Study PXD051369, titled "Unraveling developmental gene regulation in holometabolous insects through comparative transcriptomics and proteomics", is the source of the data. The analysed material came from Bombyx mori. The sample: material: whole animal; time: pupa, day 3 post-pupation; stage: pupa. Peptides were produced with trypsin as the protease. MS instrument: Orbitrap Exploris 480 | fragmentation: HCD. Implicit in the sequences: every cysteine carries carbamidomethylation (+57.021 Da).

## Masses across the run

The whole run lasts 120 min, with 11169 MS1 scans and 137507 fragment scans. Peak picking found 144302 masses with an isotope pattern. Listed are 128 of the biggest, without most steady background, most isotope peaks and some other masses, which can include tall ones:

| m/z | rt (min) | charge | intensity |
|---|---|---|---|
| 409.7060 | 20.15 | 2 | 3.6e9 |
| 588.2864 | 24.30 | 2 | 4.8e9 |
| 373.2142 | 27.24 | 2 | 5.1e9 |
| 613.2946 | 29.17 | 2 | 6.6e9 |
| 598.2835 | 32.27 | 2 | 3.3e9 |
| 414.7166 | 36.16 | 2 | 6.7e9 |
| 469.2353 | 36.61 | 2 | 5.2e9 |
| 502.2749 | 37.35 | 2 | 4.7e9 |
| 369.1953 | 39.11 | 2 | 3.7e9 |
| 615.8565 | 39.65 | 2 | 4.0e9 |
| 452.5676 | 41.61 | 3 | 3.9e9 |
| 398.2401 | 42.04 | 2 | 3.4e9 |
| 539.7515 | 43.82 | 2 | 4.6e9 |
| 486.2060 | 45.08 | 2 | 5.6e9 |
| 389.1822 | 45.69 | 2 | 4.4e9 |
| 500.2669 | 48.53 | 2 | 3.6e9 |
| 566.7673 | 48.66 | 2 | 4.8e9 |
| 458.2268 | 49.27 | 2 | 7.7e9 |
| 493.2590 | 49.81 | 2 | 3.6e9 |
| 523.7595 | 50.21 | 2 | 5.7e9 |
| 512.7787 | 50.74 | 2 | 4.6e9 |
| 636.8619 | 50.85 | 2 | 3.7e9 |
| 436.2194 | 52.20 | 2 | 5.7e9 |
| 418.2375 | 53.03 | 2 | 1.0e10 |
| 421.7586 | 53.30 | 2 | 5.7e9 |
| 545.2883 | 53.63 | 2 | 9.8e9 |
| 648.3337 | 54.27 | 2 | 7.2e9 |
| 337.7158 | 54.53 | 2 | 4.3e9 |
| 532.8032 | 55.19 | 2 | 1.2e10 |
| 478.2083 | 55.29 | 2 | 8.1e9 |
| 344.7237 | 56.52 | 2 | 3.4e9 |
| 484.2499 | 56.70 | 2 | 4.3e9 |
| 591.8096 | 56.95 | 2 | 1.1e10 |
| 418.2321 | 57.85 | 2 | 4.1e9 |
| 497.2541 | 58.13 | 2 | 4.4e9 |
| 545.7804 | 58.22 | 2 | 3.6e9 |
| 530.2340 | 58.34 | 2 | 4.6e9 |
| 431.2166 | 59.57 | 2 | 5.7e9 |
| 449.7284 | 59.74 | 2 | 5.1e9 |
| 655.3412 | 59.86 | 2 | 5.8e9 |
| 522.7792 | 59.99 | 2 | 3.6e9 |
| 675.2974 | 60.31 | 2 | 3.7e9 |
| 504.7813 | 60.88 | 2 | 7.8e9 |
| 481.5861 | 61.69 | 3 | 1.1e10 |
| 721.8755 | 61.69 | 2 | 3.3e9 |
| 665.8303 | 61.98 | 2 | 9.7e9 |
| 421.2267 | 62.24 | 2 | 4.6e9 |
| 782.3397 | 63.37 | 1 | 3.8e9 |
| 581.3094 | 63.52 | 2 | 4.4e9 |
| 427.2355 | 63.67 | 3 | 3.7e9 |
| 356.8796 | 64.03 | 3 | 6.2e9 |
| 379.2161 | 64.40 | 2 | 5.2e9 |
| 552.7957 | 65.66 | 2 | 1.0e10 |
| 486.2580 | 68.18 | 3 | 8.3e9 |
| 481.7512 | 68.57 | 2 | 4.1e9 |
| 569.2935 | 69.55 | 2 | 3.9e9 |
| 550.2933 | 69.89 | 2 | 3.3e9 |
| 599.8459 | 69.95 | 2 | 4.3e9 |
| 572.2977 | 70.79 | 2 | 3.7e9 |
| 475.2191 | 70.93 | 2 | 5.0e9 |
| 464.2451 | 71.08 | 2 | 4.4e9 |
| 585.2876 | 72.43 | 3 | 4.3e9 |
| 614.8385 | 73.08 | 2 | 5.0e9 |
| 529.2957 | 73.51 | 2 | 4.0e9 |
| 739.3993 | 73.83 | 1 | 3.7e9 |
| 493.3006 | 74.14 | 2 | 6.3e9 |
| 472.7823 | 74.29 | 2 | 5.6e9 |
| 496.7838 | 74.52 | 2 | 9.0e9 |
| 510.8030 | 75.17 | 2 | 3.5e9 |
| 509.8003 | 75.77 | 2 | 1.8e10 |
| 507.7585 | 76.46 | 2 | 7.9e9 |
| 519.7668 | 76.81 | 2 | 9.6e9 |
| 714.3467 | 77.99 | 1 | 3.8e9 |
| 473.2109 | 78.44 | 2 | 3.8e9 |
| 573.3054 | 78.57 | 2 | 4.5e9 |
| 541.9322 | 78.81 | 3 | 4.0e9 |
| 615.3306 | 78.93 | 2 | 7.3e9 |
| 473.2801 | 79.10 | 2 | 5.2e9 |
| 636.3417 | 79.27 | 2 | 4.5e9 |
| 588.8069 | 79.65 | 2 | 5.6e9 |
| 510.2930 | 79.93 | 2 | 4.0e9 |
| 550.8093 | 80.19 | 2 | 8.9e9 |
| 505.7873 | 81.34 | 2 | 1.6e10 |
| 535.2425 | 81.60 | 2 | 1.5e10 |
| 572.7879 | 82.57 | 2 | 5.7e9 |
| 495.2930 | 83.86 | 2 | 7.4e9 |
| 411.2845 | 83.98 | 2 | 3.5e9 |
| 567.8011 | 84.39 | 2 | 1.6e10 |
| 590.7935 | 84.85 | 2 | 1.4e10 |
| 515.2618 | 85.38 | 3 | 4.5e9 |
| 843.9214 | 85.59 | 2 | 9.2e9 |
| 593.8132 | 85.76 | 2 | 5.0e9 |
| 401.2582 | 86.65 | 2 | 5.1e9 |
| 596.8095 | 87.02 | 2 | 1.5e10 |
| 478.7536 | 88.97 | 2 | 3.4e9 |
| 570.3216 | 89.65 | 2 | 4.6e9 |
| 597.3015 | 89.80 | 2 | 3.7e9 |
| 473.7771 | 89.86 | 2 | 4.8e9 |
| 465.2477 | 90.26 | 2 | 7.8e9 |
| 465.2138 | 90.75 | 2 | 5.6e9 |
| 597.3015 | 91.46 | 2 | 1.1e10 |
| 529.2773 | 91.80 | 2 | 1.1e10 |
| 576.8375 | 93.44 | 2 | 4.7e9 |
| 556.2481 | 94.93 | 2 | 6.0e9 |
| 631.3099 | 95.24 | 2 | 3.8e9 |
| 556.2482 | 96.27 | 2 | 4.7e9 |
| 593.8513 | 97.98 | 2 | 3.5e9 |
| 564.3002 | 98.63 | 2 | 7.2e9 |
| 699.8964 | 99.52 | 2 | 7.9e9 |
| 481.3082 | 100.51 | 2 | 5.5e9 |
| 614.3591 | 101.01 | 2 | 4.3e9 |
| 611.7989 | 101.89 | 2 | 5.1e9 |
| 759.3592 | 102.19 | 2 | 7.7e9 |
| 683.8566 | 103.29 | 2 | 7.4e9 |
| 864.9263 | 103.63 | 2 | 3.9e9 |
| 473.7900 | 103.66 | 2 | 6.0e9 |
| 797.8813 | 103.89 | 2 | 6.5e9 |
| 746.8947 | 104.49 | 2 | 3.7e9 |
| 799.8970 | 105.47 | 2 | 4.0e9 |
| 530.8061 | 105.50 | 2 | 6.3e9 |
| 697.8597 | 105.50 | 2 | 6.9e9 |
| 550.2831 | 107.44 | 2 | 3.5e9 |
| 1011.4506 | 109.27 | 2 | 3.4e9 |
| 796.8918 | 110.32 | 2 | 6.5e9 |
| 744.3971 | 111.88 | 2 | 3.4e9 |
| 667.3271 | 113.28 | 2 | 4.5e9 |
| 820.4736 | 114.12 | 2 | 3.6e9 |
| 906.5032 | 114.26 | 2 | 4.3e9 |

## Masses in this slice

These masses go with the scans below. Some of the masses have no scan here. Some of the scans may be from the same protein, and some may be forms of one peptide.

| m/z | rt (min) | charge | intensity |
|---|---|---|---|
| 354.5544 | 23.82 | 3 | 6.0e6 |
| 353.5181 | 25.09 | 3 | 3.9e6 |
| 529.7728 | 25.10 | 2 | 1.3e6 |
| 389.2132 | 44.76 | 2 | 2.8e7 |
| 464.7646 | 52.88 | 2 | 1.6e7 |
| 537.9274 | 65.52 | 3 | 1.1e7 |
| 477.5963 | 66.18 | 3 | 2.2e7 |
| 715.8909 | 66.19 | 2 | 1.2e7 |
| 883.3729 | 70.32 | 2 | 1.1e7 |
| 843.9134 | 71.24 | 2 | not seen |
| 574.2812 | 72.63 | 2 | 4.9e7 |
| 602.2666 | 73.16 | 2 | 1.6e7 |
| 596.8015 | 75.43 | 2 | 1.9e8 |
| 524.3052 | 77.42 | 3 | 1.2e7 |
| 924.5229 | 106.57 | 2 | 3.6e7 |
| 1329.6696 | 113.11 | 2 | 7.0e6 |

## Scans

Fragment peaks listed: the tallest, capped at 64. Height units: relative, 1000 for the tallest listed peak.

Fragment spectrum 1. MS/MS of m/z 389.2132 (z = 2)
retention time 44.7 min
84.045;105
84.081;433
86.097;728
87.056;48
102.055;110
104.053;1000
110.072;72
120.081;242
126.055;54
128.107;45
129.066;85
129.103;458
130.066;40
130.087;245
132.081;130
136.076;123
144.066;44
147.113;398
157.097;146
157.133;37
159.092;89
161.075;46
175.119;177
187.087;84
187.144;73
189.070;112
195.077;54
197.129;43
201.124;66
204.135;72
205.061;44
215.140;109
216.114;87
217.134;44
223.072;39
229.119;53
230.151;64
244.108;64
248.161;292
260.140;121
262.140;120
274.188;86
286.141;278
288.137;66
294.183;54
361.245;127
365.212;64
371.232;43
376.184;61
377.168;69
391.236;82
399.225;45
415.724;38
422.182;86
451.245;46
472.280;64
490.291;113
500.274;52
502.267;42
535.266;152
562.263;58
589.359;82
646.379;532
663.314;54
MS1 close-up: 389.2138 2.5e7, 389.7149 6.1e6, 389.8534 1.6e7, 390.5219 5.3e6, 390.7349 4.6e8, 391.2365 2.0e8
Fragment matches: y1 at 147.113 | y2 at 248.161 | y3 at 361.245 | y4 at 490.291 | y5 at 589.359 | y6 at 646.379 | b2 at 189.070 | b3 at 288.137 | y1-H2O at 129.103 | y1-NH3 at 130.087 | y2-H2O at 230.151 | y4-H2O at 472.280 | a2 at 161.075 | a3 at 260.140 | GV internal at 157.097 | IT-CO internal at 187.144 | IT-H2O internal at 197.129 | VE-CO internal at 201.124 | IT internal at 215.140 | VE internal at 229.119 | GVE internal at 286.141 | GVEI internal at 399.225 | E-H2O immonium at 84.045 | K-NH3 immonium at 84.081 | L/I immonium at 86.097 | E immonium at 102.055 | M immonium at 104.053
Shortlist:
* MGVEITK - secure
Source protein: Twinfilin (101740059, A0A8R2AQZ4)

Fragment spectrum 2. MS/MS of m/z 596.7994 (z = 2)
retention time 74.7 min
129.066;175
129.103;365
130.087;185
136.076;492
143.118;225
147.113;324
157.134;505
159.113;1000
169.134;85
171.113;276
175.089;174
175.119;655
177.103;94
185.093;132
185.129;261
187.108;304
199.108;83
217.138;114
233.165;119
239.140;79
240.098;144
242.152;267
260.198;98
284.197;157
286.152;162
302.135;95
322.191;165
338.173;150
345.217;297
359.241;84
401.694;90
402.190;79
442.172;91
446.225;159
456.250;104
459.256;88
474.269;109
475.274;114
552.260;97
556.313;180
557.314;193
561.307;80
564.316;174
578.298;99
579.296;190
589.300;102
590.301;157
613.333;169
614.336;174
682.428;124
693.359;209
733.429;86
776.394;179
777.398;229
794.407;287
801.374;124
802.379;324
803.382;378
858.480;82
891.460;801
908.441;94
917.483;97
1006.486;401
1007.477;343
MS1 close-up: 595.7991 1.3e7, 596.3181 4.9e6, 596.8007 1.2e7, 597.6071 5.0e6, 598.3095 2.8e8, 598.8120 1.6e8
Fragment matches: y1 at 175.119 | y2 at 322.191 | y4 at 564.316 | y5 at 693.359 | y6 at 794.407 | y7 at 891.460 | y8 at 1006.486 | b2 at 187.108 | b3 at 302.135 | y6-H2O at 776.394 | a2 at 159.113
Shortlist:
* SVDPTELEFR - secure
Source protein: Choline/ethanolamine kinase (A0A8R2GAK1)
Likely co-fragmented peptide: AIGFPDDDAIR, 2+, precursor 595.30. Ions: b2 at 185.129 | b3 at 242.152 | y3 at 359.241 | y4 at 474.269 | y5 at 589.300 | y7 at 801.374

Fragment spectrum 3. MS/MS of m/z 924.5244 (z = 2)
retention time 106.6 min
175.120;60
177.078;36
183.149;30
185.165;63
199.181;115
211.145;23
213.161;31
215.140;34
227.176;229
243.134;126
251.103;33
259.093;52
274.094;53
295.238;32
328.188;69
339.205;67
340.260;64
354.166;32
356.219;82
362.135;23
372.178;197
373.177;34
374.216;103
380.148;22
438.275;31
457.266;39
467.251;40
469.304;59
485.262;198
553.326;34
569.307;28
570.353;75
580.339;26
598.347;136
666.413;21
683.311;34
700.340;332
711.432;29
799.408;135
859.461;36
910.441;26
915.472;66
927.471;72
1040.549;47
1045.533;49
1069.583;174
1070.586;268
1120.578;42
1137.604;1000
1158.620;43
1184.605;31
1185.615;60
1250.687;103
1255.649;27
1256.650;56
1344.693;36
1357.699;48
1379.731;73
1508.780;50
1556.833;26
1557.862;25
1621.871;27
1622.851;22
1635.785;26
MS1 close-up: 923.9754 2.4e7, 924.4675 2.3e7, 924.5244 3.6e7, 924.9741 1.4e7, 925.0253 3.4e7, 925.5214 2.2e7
Fragment matches: y1 at 175.120 | y3 at 374.216 | y6 at 700.340 | y7 at 799.408 | y8 at 927.471 | y9 at 1040.549 | y10 at 1137.604 | y10++ at 569.307 | y11 at 1250.687 | y12 at 1379.731 | y13 at 1508.780 | y14 at 1621.871 | b2 at 227.176 | b3 at 340.260 | b4 at 469.304 | b5 at 598.347 | b6 at 711.432 | y6-NH3 at 683.311 | y8-NH3 at 910.441 | y10-NH3 at 1120.578 | y15-NH3++ at 859.461 | b5-H2O at 580.339 | a2 at 199.181 | a5 at 570.353 | LP-CO internal at 183.149 | LP internal at 211.145 | LE-CO internal at 215.140 | LE internal at 243.134 | EE internal at 259.093 | PLQ internal at 339.205 | LEE-H2O internal at 354.166 | LLE internal at 356.219 | LEE internal at 372.178 | PLQV internal at 438.275 | LLEE internal at 485.262
Shortlist:
* ILLEELPLQVPNDQAR - probable
Source protein: Twinfilin (101740059, A0A8R2AQZ4)

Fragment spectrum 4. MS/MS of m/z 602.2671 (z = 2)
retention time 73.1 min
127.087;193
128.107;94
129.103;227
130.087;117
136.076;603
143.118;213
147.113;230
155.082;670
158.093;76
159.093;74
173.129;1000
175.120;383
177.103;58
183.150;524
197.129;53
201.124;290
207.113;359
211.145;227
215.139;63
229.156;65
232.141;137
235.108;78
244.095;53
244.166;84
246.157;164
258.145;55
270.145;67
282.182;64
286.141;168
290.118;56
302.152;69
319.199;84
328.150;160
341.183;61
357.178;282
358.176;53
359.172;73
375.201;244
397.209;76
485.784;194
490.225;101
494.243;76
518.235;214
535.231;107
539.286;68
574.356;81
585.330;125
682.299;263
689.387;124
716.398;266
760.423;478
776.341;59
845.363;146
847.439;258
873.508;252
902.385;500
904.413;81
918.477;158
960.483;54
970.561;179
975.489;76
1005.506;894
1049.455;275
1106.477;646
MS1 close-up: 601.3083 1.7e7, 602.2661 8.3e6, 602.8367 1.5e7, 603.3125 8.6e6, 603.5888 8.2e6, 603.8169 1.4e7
Fragment matches: y1 at 175.120 | y2 at 246.157 | y3 at 375.201 | y4 at 535.231 | y5 at 682.299 | y6 at 845.363 | y7 at 902.385 | y8 at 1049.455 | y9 at 1106.477 | b2 at 155.082 | b3 at 302.152 | b4 at 359.172 | y1-NH3 at 158.093 | y3-NH3 at 358.176 | a2 at 127.087 | Y immonium at 136.076
Shortlist:
* PGFGYFCEAR - secure
Source protein: NADH dehydrogenase [ubiquinone] 1 alpha subcomplex subunit 8 (101742612, A0A8R2AV57)

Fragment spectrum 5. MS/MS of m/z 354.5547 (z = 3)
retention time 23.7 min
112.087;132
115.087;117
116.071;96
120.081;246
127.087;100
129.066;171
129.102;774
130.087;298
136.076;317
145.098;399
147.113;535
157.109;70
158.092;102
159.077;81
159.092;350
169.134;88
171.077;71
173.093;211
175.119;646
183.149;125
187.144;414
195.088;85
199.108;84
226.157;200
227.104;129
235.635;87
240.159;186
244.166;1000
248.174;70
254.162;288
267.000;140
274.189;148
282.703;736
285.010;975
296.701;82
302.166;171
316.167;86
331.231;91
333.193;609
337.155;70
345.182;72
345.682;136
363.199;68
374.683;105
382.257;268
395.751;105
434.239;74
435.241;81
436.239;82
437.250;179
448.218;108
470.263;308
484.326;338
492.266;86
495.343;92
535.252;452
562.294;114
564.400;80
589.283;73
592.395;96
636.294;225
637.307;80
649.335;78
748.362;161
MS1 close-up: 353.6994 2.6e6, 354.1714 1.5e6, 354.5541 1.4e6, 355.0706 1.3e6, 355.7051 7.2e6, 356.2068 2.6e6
Fragment matches: y1 at 147.113 | y2 at 244.166 | y4 at 470.263 | y4++ at 235.635 | b2 at 254.162 | b3 at 382.257 | b4++ at 240.159 | b5 at 592.395 | b5++ at 296.701 | y1-H2O at 129.102 | y1-NH3 at 130.087 | y2-H2O at 226.157 | a5 at 564.400 | R-NH3 immonium at 112.087
Shortlist:
* RPKPLPEPK - secure
Source protein: NADH dehydrogenase [ubiquinone] 1 alpha subcomplex subunit 8 (101742612, A0A8R2AV57)

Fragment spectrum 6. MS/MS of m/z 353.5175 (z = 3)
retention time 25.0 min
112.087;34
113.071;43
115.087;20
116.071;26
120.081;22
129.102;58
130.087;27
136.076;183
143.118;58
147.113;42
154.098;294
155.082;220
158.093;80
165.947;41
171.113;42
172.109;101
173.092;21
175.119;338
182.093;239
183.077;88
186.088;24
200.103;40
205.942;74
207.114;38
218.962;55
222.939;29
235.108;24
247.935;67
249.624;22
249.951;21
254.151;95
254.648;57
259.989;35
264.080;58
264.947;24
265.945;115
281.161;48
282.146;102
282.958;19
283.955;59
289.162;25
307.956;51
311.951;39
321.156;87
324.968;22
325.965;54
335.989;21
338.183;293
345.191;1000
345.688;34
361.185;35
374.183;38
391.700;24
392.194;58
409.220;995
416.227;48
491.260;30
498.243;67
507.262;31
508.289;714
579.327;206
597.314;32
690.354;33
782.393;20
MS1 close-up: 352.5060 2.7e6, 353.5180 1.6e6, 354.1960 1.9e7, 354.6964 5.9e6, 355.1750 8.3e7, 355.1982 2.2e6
Fragment matches: y1 at 175.119 | y3 at 361.185 | y4 at 498.243 | y4++ at 249.624 | y5 at 597.314 | y7 at 782.393 | y7++ at 391.700 | y1-NH3 at 158.093 | R-NH3 immonium at 112.087 | Y immonium at 136.076
Shortlist:
* IYGQVHGER - probable
Source protein: Choline/ethanolamine kinase (A0A8R2GAK1)

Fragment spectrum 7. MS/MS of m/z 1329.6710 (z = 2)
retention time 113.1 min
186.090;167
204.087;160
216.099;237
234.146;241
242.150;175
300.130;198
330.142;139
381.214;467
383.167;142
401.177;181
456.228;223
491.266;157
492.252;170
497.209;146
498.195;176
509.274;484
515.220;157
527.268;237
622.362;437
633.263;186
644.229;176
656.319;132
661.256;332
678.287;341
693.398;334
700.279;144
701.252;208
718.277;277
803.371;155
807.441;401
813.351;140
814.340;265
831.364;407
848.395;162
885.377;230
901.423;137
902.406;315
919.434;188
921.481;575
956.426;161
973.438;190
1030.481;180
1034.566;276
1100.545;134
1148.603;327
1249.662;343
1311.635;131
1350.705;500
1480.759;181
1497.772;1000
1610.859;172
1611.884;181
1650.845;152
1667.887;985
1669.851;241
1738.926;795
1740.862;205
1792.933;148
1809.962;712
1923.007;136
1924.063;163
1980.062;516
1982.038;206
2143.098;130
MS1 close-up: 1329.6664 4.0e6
Fragment matches: none made
Shortlist: unknown

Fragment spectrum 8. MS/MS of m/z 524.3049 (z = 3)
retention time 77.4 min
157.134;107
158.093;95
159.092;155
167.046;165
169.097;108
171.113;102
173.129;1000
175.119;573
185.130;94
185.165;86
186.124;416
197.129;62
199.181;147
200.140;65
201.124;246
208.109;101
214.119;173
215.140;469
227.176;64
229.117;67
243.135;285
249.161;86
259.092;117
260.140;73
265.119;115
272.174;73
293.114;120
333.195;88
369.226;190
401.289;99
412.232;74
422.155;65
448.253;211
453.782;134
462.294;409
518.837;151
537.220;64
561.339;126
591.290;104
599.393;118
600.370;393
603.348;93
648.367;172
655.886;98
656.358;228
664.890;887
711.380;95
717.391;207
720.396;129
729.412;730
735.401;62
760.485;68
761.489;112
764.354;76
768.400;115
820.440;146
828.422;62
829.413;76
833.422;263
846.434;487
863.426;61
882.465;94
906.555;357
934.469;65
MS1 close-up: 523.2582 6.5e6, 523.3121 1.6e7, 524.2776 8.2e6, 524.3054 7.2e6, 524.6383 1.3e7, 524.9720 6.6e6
Fragment matches: y1 at 175.119 | y5 at 599.393 | y8++ at 462.294 | y9++ at 518.837 | y10++ at 600.370 | y11++ at 664.890 | y12++ at 729.412 | b2 at 243.135 | y1-NH3 at 158.093 | y3-H2O++ at 186.124 | y8-NH3 at 906.555 | y8-NH3++ at 453.782 | y11-H2O++ at 655.886 | a2 at 215.140 | PA internal at 169.097 | LL-CO internal at 199.181 | LL internal at 227.176 | EE internal at 259.092 | EY-CO internal at 265.119 | EY internal at 293.114 | EEY internal at 422.155
Shortlist:
* IEEYIPARPLLTR - secure
Source protein: Choline/ethanolamine kinase (A0A8R2GAK1)

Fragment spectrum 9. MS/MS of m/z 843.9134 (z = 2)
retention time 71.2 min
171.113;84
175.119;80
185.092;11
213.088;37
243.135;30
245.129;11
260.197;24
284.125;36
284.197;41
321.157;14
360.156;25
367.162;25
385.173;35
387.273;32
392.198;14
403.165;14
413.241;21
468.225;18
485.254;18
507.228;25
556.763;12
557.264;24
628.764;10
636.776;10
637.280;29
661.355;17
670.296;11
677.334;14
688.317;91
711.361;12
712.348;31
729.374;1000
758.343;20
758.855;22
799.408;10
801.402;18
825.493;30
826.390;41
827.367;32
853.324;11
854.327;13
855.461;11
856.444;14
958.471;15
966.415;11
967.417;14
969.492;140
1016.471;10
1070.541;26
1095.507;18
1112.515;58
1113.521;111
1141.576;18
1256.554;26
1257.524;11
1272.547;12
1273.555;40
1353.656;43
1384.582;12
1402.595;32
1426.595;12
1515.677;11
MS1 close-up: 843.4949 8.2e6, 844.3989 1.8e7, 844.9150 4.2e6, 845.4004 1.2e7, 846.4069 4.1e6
Fragment matches: y6 at 688.317 | y7 at 801.402 | y9 at 969.492 | y9++ at 485.254 | y10 at 1070.541 | y11 at 1141.576 | y13 at 1353.656 | y13++ at 677.334 | b2 at 171.113
Shortlist:
* AVYPDATPALPEDAEK - probable
Source protein: NADH dehydrogenase [ubiquinone] 1 alpha subcomplex subunit 8 (101742612, A0A8R2AV57)

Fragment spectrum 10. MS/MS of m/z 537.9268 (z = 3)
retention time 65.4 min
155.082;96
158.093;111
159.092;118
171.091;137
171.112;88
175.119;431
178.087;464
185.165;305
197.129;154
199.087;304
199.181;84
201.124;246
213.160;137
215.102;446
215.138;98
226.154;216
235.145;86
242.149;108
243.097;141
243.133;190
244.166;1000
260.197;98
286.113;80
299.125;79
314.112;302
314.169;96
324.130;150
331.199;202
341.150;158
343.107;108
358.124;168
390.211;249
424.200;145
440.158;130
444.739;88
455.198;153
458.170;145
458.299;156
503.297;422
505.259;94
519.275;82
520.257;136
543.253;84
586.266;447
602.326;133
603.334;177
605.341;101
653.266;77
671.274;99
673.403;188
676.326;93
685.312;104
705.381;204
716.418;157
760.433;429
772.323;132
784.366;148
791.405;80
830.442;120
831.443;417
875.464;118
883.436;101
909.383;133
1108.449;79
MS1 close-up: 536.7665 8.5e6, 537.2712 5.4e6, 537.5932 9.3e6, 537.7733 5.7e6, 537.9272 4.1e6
Fragment matches: none made
Shortlist: unassigned

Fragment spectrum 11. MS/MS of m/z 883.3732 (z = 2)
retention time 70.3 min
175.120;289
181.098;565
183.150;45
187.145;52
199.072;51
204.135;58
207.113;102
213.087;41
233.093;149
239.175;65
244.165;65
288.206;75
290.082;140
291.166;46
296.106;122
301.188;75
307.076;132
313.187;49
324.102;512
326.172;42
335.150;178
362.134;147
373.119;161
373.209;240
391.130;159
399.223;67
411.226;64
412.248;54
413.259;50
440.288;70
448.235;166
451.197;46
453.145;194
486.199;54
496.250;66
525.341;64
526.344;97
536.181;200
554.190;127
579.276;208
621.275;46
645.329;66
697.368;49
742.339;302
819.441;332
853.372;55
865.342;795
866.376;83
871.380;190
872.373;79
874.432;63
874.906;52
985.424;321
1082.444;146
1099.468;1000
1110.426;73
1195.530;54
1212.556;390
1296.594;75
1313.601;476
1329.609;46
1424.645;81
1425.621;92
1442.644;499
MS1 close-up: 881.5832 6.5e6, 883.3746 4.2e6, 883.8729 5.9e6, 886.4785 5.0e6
Fragment matches: y1 at 175.120 | y2 at 335.150 | y3 at 448.235 | y4 at 579.276 | y5 at 742.339 | y6 at 871.380 | y7 at 985.424 | y8 at 1099.468 | y9 at 1212.556 | y10 at 1313.601 | y11 at 1442.644 | b2 at 324.102 | b3 at 453.145 | b4 at 554.190 | y6-H2O at 853.372 | y8-NH3 at 1082.444 | y9-NH3 at 1195.530 | y11-H2O at 1424.645 | y11-NH3 at 1425.621 | b4-H2O at 536.181 | a2 at 296.106 | CE internal at 290.082 | CET-H2O internal at 373.119 | CET internal at 391.130
Shortlist:
* YCETINNEYMLCR - secure
Source protein: NADH dehydrogenase [ubiquinone] 1 alpha subcomplex subunit 8 (101742612, A0A8R2AV57)

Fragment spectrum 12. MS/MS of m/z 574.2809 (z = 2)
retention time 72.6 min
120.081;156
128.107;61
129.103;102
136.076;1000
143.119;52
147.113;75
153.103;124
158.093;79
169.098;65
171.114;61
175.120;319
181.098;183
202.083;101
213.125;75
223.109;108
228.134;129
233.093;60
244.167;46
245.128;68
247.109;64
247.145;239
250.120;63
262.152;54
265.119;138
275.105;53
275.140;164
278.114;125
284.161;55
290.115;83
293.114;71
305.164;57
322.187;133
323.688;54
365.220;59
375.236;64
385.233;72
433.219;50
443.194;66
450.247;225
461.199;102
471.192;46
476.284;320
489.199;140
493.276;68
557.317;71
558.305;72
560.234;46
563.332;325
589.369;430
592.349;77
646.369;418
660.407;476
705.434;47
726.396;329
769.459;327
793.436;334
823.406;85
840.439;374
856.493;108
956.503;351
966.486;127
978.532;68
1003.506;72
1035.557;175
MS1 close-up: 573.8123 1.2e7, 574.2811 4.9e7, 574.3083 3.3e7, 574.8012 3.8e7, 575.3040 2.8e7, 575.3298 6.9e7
Fragment matches: y1 at 175.120 | y2 at 322.187 | y3 at 450.247 | y4 at 563.332 | y5 at 726.396 | y6 at 840.439 | y7 at 1003.506 | y1-NH3 at 158.093 | y2-NH3 at 305.164 | y3-NH3 at 433.219 | y6-NH3 at 823.406 | b3-H2O at 290.115 | F immonium at 120.081 | Y immonium at 136.076
Shortlist:
* GSYNYLQFR - secure
Source protein: Twinfilin (101740059, A0A8R2AQZ4)

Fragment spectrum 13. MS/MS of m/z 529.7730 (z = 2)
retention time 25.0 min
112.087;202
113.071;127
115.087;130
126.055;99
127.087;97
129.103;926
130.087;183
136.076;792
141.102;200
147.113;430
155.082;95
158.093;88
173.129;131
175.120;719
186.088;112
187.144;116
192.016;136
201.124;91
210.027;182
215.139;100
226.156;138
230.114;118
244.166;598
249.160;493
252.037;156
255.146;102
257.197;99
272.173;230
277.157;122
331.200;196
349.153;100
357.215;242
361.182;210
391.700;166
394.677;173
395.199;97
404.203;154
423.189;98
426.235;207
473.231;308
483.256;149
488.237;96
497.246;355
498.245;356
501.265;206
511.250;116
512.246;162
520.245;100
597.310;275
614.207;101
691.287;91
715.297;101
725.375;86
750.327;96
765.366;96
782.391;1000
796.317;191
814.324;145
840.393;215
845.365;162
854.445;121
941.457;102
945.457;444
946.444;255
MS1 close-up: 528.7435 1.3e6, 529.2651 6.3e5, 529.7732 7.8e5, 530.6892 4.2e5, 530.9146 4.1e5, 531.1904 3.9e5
Same neutral mass as scan 6, at another charge and at about the same time. Recurring here: scan 6's y1, y3, y4, y5, y7 and y7++.
Fragment matches: y1 at 175.120 | y3 at 361.182 | y4 at 498.245 | y5 at 597.310 | y6 at 725.375 | y7 at 782.391 | y7++ at 391.700 | y8 at 945.457 | y8++ at 473.231 | b2 at 277.157 | y1-NH3 at 158.093 | y7-NH3 at 765.366 | a2 at 249.160 | YGQ internal at 349.153 | R-NH3 immonium at 112.087 | Y immonium at 136.076
Shortlist:
* IYGQVHGER - secure
Source protein: Choline/ethanolamine kinase (A0A8R2GAK1)

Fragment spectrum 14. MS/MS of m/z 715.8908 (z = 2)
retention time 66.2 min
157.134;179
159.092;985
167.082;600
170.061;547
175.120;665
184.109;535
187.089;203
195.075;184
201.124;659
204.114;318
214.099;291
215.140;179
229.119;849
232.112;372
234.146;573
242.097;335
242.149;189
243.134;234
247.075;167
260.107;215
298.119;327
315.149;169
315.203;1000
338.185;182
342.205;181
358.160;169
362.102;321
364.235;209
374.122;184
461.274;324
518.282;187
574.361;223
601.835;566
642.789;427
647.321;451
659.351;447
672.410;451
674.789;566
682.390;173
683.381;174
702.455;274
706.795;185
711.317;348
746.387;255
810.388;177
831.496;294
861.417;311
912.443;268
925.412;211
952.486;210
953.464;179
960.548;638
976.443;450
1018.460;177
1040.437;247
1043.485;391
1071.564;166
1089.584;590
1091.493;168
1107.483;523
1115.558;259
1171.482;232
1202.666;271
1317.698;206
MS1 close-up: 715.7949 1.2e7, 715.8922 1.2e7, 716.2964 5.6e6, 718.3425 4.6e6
Fragment matches: y2 at 234.146 | y4 at 461.274 | y5 at 574.361 | y6 at 702.455 | y7 at 831.496 | y8 at 960.548 | y9 at 1089.584 | y10 at 1202.666 | y10++ at 601.835 | y11 at 1317.698 | y11++ at 659.351 | b2 at 229.119 | b3 at 342.205 | y9-H2O at 1071.564 | b6-H2O at 711.317 | a2 at 201.124 | DLE internal at 358.160
Shortlist:
* IDLEEEKINLSK - secure
Source protein: Twinfilin (101740059, A0A8R2AQZ4)
Likely co-fragmented peptide: QMMDDVEM[+15.9949]M[+15.9949]IR, 2+, precursor 715.79. Ions: y1 at 175.120 | b2 at 260.107 | y6 at 810.388 | y7 at 925.412 | y8 at 1040.437 | y9 at 1171.482

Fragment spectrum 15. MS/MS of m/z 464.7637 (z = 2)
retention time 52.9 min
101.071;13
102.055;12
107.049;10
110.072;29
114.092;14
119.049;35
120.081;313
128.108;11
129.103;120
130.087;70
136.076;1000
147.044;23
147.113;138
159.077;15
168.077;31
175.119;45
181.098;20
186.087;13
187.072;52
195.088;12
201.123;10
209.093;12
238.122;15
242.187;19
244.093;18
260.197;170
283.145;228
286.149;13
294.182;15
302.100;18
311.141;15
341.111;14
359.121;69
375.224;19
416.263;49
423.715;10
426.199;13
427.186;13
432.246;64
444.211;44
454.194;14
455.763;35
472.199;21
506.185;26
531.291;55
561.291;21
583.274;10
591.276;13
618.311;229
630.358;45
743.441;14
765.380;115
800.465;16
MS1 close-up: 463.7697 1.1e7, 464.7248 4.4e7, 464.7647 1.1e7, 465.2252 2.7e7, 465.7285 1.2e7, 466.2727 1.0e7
Fragment matches: y1 at 175.119 | y3 at 416.263 | y4 at 531.291 | y5 at 630.358 | y6 at 743.441 | y7 at 800.465 | b2 at 186.087 | y2-NH3 at 286.149 | b2-H2O at 168.077 | a1 at 101.071 | parent-H2O++ at 455.763
Shortlist:
* QGIVDLQR - probable
Source protein: Twinfilin (101740059, A0A8R2AQZ4)
Likely co-fragmented peptide: YFGEGDLK, 2+, precursor 464.72. Ions: y1 at 147.113 | y2 at 260.197 | b2 at 311.141 | y3 at 375.224 | y4 at 432.246 | y5 at 561.291 | y6 at 618.311 | y7 at 765.380

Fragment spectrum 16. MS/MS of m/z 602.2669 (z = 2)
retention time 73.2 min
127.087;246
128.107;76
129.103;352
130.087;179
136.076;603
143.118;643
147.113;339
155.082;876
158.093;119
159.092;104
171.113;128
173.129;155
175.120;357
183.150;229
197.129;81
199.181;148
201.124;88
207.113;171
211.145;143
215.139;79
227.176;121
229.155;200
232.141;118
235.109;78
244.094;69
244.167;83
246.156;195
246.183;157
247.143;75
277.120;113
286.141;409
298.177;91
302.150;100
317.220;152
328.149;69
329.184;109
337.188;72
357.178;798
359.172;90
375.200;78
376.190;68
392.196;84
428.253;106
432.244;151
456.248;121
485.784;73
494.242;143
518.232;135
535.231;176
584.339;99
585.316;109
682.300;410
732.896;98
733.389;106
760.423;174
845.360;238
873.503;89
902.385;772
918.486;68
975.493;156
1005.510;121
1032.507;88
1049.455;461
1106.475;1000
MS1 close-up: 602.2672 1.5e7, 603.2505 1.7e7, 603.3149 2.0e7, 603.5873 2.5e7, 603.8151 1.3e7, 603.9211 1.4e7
Same precursor as scan 4 and at about the same time. Shared peaks include scan 4's y2, y3, y4, y5, y6, y7, y8 and y9.
Fragment matches: y1 at 175.120 | y2 at 246.156 | y3 at 375.200 | y4 at 535.231 | y5 at 682.300 | y6 at 845.360 | y7 at 902.385 | y8 at 1049.455 | y9 at 1106.475 | b2 at 155.082 | b3 at 302.150 | b4 at 359.172 | y1-NH3 at 158.093 | a2 at 127.087 | Y immonium at 136.076
Shortlist:
* PGFGYFCEAR - secure
Source protein: NADH dehydrogenase [ubiquinone] 1 alpha subcomplex subunit 8 (101742612, A0A8R2AV57)

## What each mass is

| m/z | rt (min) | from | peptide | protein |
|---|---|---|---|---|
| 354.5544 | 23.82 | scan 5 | RPKPLPEPK | NADH dehydrogenase [ubiquinone] 1 alpha subcomplex subunit 8 (A0A8R2AV57) |
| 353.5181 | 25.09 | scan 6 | IYGQVHGER | Choline/ethanolamine kinase (A0A8R2GAK1) |
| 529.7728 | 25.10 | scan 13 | IYGQVHGER | Choline/ethanolamine kinase (A0A8R2GAK1) |
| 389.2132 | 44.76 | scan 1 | MGVEITK | Twinfilin (A0A8R2AQZ4) |
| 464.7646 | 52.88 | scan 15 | QGIVDLQR | Twinfilin (A0A8R2AQZ4) |
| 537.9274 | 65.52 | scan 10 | unknown | - |
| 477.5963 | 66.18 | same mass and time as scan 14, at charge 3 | IDLEEEKINLSK | Twinfilin (A0A8R2AQZ4) |
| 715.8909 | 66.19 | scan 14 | IDLEEEKINLSK | Twinfilin (A0A8R2AQZ4) |
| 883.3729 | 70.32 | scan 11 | YCETINNEYMLCR | NADH dehydrogenase [ubiquinone] 1 alpha subcomplex subunit 8 (A0A8R2AV57) |
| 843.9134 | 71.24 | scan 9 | AVYPDATPALPEDAEK | NADH dehydrogenase [ubiquinone] 1 alpha subcomplex subunit 8 (A0A8R2AV57) |
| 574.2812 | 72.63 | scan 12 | GSYNYLQFR | Twinfilin (A0A8R2AQZ4) |
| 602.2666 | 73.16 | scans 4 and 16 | PGFGYFCEAR | NADH dehydrogenase [ubiquinone] 1 alpha subcomplex subunit 8 (A0A8R2AV57) |
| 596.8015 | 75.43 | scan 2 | SVDPTELEFR | Choline/ethanolamine kinase (A0A8R2GAK1) |
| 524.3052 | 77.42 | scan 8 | IEEYIPARPLLTR | Choline/ethanolamine kinase (A0A8R2GAK1) |
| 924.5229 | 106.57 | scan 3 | ILLEELPLQVPNDQAR | Twinfilin (A0A8R2AQZ4) |
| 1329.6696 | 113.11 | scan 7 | unknown | - |

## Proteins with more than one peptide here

- Scans 1, 3, 12, 14 and 15: 5 peptides of Twinfilin (101740059, A0A8R2AQZ4). These scans cover residues 188-216, 220-235 and 286-292 of its 343 residues.
- Scans 2, 6, 8 and 13: 3 peptides of Choline/ethanolamine kinase (A0A8R2GAK1). These scans cover residues 173-182, 248-256 and 289-301 of its 602 residues.
- Scans 4, 5, 9, 11 and 16: 4 peptides of NADH dehydrogenase [ubiquinone] 1 alpha subcomplex subunit 8 (101742612, A0A8R2AV57). These scans cover residues 37-49, 123-132 and 138-162 of its 176 residues.